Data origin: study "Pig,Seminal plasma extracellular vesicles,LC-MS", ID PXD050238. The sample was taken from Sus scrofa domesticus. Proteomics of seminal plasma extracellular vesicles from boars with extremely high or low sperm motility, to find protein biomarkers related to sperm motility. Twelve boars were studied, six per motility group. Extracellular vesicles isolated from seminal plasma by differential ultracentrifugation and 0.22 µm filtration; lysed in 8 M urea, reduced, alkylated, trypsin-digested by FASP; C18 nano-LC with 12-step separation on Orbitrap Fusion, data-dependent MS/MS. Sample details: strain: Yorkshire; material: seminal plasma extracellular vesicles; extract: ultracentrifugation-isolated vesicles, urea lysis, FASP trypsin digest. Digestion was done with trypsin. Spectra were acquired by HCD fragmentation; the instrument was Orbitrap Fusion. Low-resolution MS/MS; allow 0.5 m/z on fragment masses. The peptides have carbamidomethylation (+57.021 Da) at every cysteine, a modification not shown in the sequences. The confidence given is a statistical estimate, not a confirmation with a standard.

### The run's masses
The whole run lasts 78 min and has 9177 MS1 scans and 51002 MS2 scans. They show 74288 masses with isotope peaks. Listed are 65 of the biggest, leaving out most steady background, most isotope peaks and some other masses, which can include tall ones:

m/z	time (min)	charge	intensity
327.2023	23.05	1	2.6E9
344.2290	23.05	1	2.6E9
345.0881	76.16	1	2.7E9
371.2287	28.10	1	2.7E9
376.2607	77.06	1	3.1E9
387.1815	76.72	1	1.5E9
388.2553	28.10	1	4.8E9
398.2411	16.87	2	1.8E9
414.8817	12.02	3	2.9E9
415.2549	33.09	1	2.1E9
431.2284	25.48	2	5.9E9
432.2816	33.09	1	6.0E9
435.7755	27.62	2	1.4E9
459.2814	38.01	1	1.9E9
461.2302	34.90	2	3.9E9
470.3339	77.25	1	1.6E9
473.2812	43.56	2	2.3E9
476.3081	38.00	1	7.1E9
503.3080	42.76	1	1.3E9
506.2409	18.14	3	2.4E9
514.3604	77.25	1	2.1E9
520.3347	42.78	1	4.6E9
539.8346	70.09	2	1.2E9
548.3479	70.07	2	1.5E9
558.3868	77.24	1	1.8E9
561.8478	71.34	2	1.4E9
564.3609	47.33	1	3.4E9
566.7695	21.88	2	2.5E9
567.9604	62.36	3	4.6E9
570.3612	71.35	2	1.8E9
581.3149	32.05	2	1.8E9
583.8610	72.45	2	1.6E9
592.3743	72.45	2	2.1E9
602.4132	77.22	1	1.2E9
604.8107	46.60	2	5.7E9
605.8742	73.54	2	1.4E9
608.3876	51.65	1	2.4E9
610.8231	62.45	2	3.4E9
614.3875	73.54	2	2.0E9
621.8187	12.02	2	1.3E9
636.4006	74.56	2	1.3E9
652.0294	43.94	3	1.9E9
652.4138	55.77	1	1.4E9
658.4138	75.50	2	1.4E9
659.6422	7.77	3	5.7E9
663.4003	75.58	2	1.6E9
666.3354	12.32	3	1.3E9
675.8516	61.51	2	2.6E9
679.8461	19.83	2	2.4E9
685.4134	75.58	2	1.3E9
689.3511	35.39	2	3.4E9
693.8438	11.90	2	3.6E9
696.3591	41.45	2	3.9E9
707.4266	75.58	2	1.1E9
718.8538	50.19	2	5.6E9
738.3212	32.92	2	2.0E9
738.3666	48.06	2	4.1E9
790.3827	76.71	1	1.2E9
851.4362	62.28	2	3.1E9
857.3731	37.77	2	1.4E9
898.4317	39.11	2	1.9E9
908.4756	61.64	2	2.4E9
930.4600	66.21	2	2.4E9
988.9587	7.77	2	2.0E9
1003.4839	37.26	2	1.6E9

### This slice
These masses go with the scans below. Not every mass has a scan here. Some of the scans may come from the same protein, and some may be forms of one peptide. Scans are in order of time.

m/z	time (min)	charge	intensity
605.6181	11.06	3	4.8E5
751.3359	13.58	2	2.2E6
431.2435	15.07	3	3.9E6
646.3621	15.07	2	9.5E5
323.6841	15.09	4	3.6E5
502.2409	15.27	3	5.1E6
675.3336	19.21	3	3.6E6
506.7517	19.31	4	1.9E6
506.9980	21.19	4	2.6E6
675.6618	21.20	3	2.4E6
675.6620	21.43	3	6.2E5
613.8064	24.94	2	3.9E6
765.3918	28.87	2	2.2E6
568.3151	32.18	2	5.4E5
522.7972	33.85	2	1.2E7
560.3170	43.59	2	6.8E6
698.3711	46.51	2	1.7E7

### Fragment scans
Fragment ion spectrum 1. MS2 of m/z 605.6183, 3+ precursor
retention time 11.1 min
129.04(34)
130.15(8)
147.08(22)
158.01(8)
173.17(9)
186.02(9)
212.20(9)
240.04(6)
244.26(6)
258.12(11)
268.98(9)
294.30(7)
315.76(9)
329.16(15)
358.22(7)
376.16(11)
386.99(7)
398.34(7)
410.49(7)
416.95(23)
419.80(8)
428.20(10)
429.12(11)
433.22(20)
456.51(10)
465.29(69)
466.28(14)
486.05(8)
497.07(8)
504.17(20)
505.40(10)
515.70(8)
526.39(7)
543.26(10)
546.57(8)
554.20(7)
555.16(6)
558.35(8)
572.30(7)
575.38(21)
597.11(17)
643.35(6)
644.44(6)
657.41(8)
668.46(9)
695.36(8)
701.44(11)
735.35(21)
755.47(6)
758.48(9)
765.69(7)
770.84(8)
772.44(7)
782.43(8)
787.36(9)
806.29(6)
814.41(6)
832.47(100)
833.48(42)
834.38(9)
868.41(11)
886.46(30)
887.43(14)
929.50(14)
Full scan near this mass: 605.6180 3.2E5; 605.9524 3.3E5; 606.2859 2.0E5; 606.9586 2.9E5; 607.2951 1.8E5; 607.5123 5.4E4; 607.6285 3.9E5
Peptide matches:
1. NAKDEVDGGPPCAAGGTAK | firm
Source protein: Cell cycle control protein (TMEM30A, A0A8D1F655)
Ion assignments: 147.08 = y1 | 376.16 = y4 | 433.22 = y5 | 504.17 = y6 | 575.38 = y7 | 735.35 = y8 | 832.47 = y9 | 416.95 = y9 2+ | 929.50 = y10 | 465.29 = y10 2+ | 186.02 = b2 | 429.12 = b4 | 657.41 = b6 | 329.16 = b6 2+ | 772.44 = b7 | 886.46 = b9 | 129.04 = y1-H2O | 358.22 = y4-H2O | 814.41 = y9-H2O | 868.41 = b9-H2O | 158.01 = a2 or b3 2+ | 558.35 = b5 or y7-NH3 | 833.48 = y9 isotope | 887.43 = b9 isotope

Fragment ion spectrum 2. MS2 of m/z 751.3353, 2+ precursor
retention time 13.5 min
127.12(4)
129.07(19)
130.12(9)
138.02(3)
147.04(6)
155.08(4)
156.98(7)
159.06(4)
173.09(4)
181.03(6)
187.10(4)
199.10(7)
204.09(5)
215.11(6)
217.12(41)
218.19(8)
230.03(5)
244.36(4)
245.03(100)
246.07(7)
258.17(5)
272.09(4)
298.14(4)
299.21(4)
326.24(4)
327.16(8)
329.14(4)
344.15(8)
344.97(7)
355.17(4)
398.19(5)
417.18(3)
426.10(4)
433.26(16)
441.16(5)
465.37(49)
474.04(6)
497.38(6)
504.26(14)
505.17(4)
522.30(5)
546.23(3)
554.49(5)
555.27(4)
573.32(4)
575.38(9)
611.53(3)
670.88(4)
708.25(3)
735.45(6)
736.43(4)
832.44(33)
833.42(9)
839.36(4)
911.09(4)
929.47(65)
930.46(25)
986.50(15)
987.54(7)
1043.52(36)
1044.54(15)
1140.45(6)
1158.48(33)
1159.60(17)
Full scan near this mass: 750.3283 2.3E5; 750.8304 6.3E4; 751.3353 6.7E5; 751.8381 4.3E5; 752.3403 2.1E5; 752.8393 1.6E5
Against scan 1, this peptide measures about 313.18 Da lighter. Shared peaks include scan 1's y1, y5, y6, y7, y8, y9, y10 and y10 2+. Moved by the same mass: that scan's b6 to 344.15 (b3 here), b9 to 573.32 (b6 here).
Peptide matches:
1. DEVDGGPPCAAGGTAK | firm
Source protein: Cell cycle control protein (TMEM30A, A0A8D1F655)
Ion assignments: 147.04 = y1 | 218.19 = y2 | 433.26 = y5 | 504.26 = y6 | 575.38 = y7 | 735.45 = y8 | 832.44 = y9 | 929.47 = y10 | 465.37 = y10 2+ | 986.50 = y11 | 1043.52 = y12 | 522.30 = y12 2+ | 1158.48 = y13 | 245.03 = b2 | 344.15 = b3 | 573.32 = b6 | 129.07 = y1-H2O | 1140.45 = y13-H2O | 326.24 = b3-H2O | 327.16 = b3-NH3 | 441.16 = b4-H2O | 217.12 = a2 | 505.17 = y6 isotope | 833.42 = y9 isotope | 930.46 = y10 isotope | 987.54 = y11 isotope | 1044.54 = y12 isotope | 1159.60 = y13 isotope

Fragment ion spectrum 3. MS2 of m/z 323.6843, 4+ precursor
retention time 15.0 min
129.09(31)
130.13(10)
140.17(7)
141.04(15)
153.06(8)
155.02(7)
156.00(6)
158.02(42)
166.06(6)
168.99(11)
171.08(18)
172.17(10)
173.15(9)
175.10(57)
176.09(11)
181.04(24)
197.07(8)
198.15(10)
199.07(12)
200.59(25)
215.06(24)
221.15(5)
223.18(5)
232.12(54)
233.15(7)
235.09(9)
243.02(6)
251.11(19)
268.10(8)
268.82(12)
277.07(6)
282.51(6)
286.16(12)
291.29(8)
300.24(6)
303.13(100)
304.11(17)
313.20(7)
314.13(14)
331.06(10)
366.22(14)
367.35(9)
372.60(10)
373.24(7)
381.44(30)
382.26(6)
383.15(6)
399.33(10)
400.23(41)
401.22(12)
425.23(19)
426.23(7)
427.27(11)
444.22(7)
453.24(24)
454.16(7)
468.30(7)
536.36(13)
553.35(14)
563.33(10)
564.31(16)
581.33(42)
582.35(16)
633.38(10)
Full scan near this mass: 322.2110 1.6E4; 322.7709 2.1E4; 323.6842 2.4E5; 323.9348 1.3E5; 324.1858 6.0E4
Peptide matches:
1. KSDLHPTLPAGR | firm
Source protein: Cell cycle control protein (TMEM30A, A0A8D1F655)
Ion assignments: 175.10 = y1 | 232.12 = y2 | 303.13 = y3 | 400.23 = y4 | 425.23 = y8 2+ | 166.06 = b3 2+ | 444.22 = b4 | 581.33 = b5 | 291.29 = b5 2+ | 215.06 = y2-NH3 | 286.16 = y3-NH3 | 198.15 = b2-H2O | 199.07 = b2-NH3 | 313.20 = b3-H2O | 314.13 = b3-NH3 | 401.22 = y4 isotope

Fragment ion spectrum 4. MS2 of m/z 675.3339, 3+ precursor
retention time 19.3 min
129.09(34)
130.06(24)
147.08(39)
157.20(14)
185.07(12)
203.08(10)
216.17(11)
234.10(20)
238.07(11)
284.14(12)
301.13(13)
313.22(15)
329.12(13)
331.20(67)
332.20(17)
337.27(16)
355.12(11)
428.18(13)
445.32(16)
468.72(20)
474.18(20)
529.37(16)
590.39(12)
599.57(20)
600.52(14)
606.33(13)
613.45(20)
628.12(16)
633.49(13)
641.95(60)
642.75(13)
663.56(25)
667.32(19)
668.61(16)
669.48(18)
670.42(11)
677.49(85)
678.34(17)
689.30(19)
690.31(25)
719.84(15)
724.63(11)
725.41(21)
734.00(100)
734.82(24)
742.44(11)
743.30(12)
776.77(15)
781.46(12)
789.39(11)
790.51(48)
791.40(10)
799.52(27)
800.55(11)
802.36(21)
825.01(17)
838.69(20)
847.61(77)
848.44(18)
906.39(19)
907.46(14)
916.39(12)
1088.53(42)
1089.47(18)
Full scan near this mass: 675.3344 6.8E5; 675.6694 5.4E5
Peptide matches:
1. SRDDSQLNGDHGALLNPSK | firm
Source protein: Cell cycle control protein (TMEM30A, A0A8D1F655)
Ion assignments: 147.08 = y1 | 234.10 = y2 | 331.20 = y3 | 445.32 = y4 | 742.44 = y7 | 799.52 = y8 | 468.72 = y9 2+ | 474.18 = b4 | 689.30 = b6 | 802.36 = b7 | 916.39 = b8 | 1088.53 = b10 | 613.45 = b11 2+ | 641.95 = b12 2+ | 677.49 = b13 2+ | 734.00 = b14 2+ | 790.51 = b15 2+ | 847.61 = b16 2+ | 129.09 = y1-H2O | 216.17 = a2 or y2-H2O | 313.22 = y3-H2O or y9 3+ | 428.18 = y4-NH3 or b12 3+ | 781.46 = y8-H2O or b15-H2O 2+ | 669.48 = prec-H2O 3+ | 800.55 = y8 isotope | 1089.47 = b10 isotope

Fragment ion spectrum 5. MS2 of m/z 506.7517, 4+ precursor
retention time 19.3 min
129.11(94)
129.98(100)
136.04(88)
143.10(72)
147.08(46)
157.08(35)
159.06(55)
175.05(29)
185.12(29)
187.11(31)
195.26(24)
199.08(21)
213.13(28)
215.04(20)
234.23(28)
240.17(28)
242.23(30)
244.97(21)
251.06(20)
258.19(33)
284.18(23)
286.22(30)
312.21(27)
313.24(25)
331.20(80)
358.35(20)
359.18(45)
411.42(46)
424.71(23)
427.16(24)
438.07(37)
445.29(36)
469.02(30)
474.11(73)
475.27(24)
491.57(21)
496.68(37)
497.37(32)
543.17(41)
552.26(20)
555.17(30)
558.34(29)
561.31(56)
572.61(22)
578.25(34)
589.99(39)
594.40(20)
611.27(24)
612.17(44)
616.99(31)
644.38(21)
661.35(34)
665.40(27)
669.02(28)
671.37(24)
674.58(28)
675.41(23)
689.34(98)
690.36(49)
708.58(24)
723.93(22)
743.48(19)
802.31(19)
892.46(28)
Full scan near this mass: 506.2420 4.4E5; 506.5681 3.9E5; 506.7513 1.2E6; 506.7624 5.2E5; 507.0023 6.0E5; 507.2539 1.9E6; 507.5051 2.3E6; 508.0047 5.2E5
The same neutral mass as scan 4, in a different charge state and at about the same time. The peaks in common include scan 4's b4, b6, b7, y1, y2, y3, y4 and y9 2+.
Peptide matches:
1. SRDDSQLNGDHGALLNPSK | firm
Source protein: Cell cycle control protein (TMEM30A, A0A8D1F655)
Ion assignments: 147.08 = y1 | 234.23 = y2 | 331.20 = y3 | 445.29 = y4 | 558.34 = y5 | 671.37 = y6 | 469.02 = y9 2+ | 612.17 = y12 2+ | 359.18 = b3 | 474.11 = b4 | 561.31 = b5 | 689.34 = b6 | 802.31 = b7 | 129.11 = y1-H2O | 475.27 = b4 isotope | 690.36 = b6 isotope

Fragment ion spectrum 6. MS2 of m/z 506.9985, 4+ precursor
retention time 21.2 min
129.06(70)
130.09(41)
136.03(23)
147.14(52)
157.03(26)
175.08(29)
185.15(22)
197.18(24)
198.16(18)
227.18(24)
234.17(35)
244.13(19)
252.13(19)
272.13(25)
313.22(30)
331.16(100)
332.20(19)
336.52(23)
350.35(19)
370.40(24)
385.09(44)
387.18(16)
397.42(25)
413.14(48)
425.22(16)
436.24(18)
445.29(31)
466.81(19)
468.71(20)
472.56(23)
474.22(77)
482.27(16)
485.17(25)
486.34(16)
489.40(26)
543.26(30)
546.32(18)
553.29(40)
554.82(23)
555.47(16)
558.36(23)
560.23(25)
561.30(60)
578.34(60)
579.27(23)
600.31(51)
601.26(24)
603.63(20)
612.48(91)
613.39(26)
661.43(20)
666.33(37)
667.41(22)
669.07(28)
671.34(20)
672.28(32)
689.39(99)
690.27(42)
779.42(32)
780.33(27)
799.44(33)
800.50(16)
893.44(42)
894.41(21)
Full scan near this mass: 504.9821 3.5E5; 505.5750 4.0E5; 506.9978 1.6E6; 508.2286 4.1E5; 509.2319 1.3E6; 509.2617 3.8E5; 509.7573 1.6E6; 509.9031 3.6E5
Against scan 4, this peptide measures about 0.99 Da heavier. The peaks in common include scan 4's b4, b6, y1, y2, y4, y8 and y9 2+.
Peptide matches:
1. SRDDSQLN[+0.9840]GDHGALLNPSK | good
Source protein: Cell cycle control protein (TMEM30A, A0A8D1F655)
Ion assignments: 147.14 = y1 | 234.17 = y2 | 445.29 = y4 | 558.36 = y5 | 799.44 = y8 | 468.71 = y9 2+ | 554.82 = y11 2+ | 612.48 = y12 2+ | 244.13 = b2 | 474.22 = b4 | 561.30 = b5 | 689.39 = b6 | 129.06 = y1-H2O | 227.18 = b2-NH3 | 543.26 = b5-H2O | 672.28 = b6-NH3 | 313.22 = y9 3+ or y3-H2O | 331.16 = y3 or a3 | 671.34 = y6 or b6-H2O | 690.27 = b6 isotope | 800.50 = y8 isotope

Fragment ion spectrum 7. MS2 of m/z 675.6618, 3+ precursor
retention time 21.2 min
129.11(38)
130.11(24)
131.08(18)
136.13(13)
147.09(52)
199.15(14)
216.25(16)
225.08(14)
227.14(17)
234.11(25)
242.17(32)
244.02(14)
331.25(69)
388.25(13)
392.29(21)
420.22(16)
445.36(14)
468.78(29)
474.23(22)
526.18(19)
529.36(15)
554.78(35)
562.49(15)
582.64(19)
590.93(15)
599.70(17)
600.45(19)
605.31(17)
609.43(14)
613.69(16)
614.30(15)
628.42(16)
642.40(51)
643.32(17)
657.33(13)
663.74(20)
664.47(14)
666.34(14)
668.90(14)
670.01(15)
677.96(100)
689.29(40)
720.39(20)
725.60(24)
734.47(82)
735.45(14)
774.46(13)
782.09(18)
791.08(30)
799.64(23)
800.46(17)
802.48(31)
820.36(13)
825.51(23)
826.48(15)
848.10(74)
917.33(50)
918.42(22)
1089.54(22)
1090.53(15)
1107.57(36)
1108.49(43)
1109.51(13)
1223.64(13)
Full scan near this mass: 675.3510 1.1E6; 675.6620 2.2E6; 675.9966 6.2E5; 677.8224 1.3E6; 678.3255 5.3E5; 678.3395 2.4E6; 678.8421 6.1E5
Same neutral mass as scan 6, at another charge and at about the same time. Recurring here: scan 6's b4, b6, y1, y2, y4, y8, y9 2+ and y11 2+.
Peptide matches:
1. SRDDSQLN[+0.9840]GDHGALLNPSK | firm
Source protein: Cell cycle control protein (TMEM30A, A0A8D1F655)
Ion assignments: 147.09 = y1 | 234.11 = y2 | 331.25 = y3 | 445.36 = y4 | 799.64 = y8 | 468.78 = y9 2+ | 526.18 = y10 2+ | 1108.49 = y11 | 554.78 = y11 2+ | 1223.64 = y12 | 244.02 = b2 | 474.23 = b4 | 689.29 = b6 | 802.48 = b7 | 917.33 = b8 | 1089.54 = b10 | 613.69 = b11 2+ | 642.40 = b12 2+ | 677.96 = b13 2+ | 734.47 = b14 2+ | 791.08 = b15 2+ | 848.10 = b16 2+ | 129.11 = y1-H2O | 227.14 = b2-NH3 | 782.09 = b15-H2O 2+ | 216.25 = a2 or y2-H2O | 668.90 = y13 2+ or b13-H2O 2+ | 670.01 = prec-H2O 3+ | 918.42 = b8 isotope | 1090.53 = b10 isotope | 1109.51 = y11 isotope

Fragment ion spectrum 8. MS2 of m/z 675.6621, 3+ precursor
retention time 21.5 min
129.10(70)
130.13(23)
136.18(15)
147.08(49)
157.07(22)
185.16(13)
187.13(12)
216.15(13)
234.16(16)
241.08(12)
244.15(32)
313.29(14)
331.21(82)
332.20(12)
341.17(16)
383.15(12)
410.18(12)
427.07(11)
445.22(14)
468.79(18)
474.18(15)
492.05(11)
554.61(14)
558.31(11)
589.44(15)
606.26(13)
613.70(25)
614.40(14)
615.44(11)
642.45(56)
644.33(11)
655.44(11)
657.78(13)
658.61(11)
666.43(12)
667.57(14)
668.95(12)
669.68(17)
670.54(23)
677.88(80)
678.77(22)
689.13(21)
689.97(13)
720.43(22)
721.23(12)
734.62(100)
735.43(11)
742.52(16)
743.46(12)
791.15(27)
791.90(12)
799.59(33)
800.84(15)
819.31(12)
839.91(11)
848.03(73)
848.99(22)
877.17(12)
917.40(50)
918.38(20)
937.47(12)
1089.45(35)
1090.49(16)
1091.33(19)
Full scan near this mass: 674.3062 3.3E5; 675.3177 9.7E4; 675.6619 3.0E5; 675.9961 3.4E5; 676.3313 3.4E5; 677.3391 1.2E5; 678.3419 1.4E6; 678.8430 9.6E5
The same neutral mass as scan 6, at another charge and at about the same time. Shared peaks include scan 6's b2, b4, y1, y2, y4, y5, y8 and y9 2+.
Peptide matches:
1. SRDDSQLN[+0.9840]GDHGALLNPSK | firm
Source protein: Cell cycle control protein (TMEM30A, A0A8D1F655)
Ion assignments: 147.08 = y1 | 234.16 = y2 | 331.21 = y3 | 445.22 = y4 | 558.31 = y5 | 742.52 = y7 | 799.59 = y8 | 468.79 = y9 2+ | 244.15 = b2 | 474.18 = b4 | 917.40 = b8 | 1089.45 = b10 | 613.70 = b11 2+ | 642.45 = b12 2+ | 677.88 = b13 2+ | 734.62 = b14 2+ | 791.15 = b15 2+ | 848.03 = b16 2+ | 129.10 = y1-H2O | 341.17 = b3-H2O | 216.15 = a2 or y2-H2O | 668.95 = y13 2+ or b13-H2O 2+ | 918.38 = b8 isotope | 1090.49 = b10 isotope

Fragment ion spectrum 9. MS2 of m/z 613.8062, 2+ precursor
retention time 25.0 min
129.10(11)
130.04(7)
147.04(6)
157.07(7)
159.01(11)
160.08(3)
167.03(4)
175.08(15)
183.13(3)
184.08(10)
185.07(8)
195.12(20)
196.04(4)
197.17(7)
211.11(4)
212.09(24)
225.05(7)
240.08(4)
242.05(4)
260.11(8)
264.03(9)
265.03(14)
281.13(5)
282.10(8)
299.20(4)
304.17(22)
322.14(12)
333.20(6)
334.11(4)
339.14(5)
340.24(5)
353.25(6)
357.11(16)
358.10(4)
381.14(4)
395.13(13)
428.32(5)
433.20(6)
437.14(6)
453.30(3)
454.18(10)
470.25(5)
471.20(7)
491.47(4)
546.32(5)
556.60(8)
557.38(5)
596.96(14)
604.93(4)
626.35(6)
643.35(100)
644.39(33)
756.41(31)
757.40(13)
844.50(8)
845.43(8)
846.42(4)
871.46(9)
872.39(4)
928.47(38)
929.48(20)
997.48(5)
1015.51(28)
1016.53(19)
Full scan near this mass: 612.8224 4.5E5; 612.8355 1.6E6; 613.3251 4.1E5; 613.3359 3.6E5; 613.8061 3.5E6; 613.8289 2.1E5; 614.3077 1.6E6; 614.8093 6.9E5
Peptide matches:
1. NPSGDIPLEER | firm
Source protein: Cell cycle control protein (TMEM30A, A0A8D1F655)
Ion assignments: 175.08 = y1 | 304.17 = y2 | 433.20 = y3 | 546.32 = y4 | 643.35 = y5 | 322.14 = y5 2+ | 756.41 = y6 | 871.46 = y7 | 928.47 = y8 | 1015.51 = y9 | 212.09 = b2 | 299.20 = b3 | 471.20 = b5 | 157.07 = y1-H2O | 626.35 = y5-NH3 | 997.48 = y9-H2O | 195.12 = b2-NH3 | 281.13 = b3-H2O | 282.10 = b3-NH3 | 339.14 = b4-NH3 | 454.18 = b5-NH3 | 184.08 = a2 | 604.93 = prec-H2O 2+ | 644.39 = y5 isotope | 757.40 = y6 isotope | 872.39 = y7 isotope | 929.48 = y8 isotope | 1016.53 = y9 isotope

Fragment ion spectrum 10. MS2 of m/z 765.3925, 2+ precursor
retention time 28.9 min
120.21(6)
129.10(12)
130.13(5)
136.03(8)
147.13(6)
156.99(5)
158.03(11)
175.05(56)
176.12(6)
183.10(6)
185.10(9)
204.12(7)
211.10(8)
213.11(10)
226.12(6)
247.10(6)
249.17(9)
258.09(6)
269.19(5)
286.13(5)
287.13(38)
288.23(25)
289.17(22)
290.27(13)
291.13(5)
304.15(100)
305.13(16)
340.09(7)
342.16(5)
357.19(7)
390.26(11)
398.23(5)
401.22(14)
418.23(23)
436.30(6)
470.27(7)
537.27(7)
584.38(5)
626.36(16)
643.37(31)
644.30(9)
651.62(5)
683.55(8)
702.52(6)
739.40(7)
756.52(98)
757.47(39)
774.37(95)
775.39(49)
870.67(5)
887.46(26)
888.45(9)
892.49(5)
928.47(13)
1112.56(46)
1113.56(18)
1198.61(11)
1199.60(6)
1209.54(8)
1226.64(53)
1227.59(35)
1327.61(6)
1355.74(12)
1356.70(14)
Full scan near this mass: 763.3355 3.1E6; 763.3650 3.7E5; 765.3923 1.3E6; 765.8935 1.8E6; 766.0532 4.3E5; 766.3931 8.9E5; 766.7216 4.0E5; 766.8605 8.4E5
Against scan 9, this peptide measures about 303.17 Da heavier. Recurring here: that scan's y1, y5 and y8. Shifted by that mass: scan 9's b5 to 774.37 (b7 here).
Peptide matches:
1. FRNPSGDIPLEER | firm
Source protein: Cell cycle control protein (TMEM30A, A0A8D1F655)
Ion assignments: 175.05 = y1 | 643.37 = y5 | 436.30 = y7 2+ | 928.47 = y8 | 1112.56 = y10 | 1226.64 = y11 | 418.23 = b3 | 774.37 = b7 | 887.46 = b8 | 1355.74 = b12 | 158.03 = y1-NH3 | 626.36 = y5-NH3 | 739.40 = y6-NH3 | 401.22 = b3-NH3 | 584.38 = b5-H2O | 390.26 = a3 | 1198.61 = a11 | 1327.61 = a12 | 287.13 = b2-NH3 or y2-NH3 | 304.15 = y2 or b2 | 644.30 = y5 isotope | 775.39 = b7 isotope | 888.45 = b8 isotope | 1113.56 = y10 isotope | 1227.59 = y11 isotope

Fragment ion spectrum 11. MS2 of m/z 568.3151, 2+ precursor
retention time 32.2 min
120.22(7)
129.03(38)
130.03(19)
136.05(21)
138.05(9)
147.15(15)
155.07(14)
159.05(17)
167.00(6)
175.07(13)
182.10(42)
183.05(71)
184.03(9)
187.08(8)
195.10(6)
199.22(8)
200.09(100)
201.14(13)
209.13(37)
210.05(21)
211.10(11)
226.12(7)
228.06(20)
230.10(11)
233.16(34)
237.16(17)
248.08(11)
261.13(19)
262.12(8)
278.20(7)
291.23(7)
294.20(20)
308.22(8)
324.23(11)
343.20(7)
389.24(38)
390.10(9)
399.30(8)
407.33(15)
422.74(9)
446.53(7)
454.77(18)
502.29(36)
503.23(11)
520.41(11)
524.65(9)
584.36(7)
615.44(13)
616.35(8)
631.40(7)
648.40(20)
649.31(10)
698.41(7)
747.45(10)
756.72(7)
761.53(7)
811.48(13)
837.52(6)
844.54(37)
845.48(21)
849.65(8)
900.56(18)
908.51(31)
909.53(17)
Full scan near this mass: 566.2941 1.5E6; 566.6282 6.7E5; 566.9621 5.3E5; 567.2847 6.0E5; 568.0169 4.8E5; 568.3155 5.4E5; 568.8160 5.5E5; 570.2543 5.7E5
Peptide matches:
1. QVPYQIIM[+15.9949]K | firm
Source protein: Di-N-acetylchitobiase (CTBS, F1SAG3)
Ion assignments: 147.15 = y1 | 294.20 = y2 | 407.33 = y3 | 520.41 = y4 | 648.40 = y5 | 811.48 = y6 | 908.51 = y7 | 454.77 = y7 2+ | 228.06 = b2 | 129.03 = y1-H2O | 389.24 = y3-H2O | 631.40 = y5-NH3 | 308.22 = b3-NH3 | 200.09 = a2 | 136.05 = immonium Y | 390.10 = y3-H2O isotope | 649.31 = y5 isotope | 909.53 = y7 isotope

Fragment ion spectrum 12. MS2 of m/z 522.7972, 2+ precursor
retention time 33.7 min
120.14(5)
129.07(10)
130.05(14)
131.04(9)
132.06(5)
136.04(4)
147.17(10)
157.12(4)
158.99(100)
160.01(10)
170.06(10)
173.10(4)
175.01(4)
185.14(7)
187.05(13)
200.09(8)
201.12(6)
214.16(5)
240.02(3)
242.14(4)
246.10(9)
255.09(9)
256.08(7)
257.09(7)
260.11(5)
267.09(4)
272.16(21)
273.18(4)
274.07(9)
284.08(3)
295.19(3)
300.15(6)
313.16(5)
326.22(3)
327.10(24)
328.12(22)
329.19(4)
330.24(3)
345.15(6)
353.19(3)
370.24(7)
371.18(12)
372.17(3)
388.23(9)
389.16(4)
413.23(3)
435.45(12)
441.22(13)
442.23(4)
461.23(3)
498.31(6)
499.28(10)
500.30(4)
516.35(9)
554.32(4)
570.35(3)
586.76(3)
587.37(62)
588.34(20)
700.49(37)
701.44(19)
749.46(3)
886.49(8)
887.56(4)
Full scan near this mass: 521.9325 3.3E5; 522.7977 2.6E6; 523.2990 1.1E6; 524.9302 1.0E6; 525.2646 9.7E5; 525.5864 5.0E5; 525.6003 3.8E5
Peptide matches:
1. ASWIAQQIK | firm
Source protein: Di-N-acetylchitobiase (CTBS, F1SAG3)
Ion assignments: 147.17 = y1 | 260.11 = y2 | 388.23 = y3 | 516.35 = y4 | 587.37 = y5 | 700.49 = y6 | 886.49 = y7 | 345.15 = b3 | 129.07 = y1-H2O | 130.05 = y1-NH3 | 242.14 = y2-H2O | 370.24 = y3-H2O | 371.18 = y3-NH3 | 498.31 = y4-H2O | 499.28 = y4-NH3 | 570.35 = y5-NH3 | 327.10 = b3-H2O | 372.17 = y3-NH3 isotope | 500.30 = y4-NH3 isotope | 588.34 = y5 isotope | 701.44 = y6 isotope | 887.56 = y7 isotope

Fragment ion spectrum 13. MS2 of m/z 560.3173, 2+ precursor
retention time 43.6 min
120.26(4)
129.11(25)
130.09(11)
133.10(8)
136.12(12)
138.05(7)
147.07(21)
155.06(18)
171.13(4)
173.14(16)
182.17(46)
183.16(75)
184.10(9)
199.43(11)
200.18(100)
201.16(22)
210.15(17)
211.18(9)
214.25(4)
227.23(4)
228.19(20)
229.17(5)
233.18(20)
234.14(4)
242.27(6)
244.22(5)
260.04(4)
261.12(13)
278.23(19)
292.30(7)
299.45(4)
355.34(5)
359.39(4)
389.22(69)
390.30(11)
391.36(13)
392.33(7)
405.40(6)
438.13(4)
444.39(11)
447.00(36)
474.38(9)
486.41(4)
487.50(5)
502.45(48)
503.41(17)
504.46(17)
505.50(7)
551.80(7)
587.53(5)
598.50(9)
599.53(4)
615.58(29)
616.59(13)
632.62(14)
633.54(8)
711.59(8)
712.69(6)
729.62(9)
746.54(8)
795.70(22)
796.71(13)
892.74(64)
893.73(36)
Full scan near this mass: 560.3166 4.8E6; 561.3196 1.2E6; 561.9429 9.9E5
Compared with scan 11, the neutral mass is about 16.00 Da lighter. Shared peaks include scan 11's b2 and y1. Moved by the same mass: scan 11's y2 to 278.23, y3 to 391.36, y4 to 504.46, y5 to 632.62, y6 to 795.70.
Peptide matches:
1. QVPYQIIMK | firm
Source protein: Di-N-acetylchitobiase (CTBS, F1SAG3)
Ion assignments: 147.07 = y1 | 278.23 = y2 | 391.36 = y3 | 504.46 = y4 | 632.62 = y5 | 795.70 = y6 | 892.74 = y7 | 447.00 = y7 2+ | 228.19 = b2 | 729.62 = b6 | 129.11 = y1-H2O | 486.41 = y4-H2O | 210.15 = b2-H2O | 598.50 = b5-H2O | 711.59 = b6-H2O | 200.18 = a2 | 136.12 = immonium Y | 505.50 = y4 isotope | 796.71 = y6 isotope | 893.73 = y7 isotope

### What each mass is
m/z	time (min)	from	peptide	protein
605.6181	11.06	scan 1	NAKDEVDGGPPCAAGGTAK	TMEM30A
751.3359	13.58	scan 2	DEVDGGPPCAAGGTAK	TMEM30A
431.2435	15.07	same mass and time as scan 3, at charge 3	KSDLHPTLPAGR	TMEM30A
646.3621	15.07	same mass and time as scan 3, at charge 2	KSDLHPTLPAGR	TMEM30A
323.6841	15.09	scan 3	KSDLHPTLPAGR	TMEM30A
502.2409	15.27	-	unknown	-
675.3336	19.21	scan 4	SRDDSQLNGDHGALLNPSK	TMEM30A
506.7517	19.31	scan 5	SRDDSQLNGDHGALLNPSK	TMEM30A
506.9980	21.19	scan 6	SRDDSQLN[+0.9840]GDHGALLNPSK	TMEM30A
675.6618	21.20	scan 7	SRDDSQLN[+0.9840]GDHGALLNPSK	TMEM30A
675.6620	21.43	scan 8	SRDDSQLN[+0.9840]GDHGALLNPSK	TMEM30A
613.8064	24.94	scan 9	NPSGDIPLEER	TMEM30A
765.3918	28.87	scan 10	FRNPSGDIPLEER	TMEM30A
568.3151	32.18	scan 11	QVPYQIIM[+15.9949]K	CTBS
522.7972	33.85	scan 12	ASWIAQQIK	CTBS
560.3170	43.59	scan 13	QVPYQIIMK	CTBS
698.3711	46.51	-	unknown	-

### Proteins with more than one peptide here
- Scans 1, 2, 3, 4, 5, 6, 7, 8, 9 and 10: 6 peptides of Cell cycle control protein (TMEM30A, A0A8D1F655). These scans cover residues 6-24, 137-155, 214-226 and 279-290 of its 369 residues.
- Scans 11, 12 and 13: 2 peptides of Di-N-acetylchitobiase (CTBS, F1SAG3). These scans cover residues 123-131 and 286-294 of its 380 residues.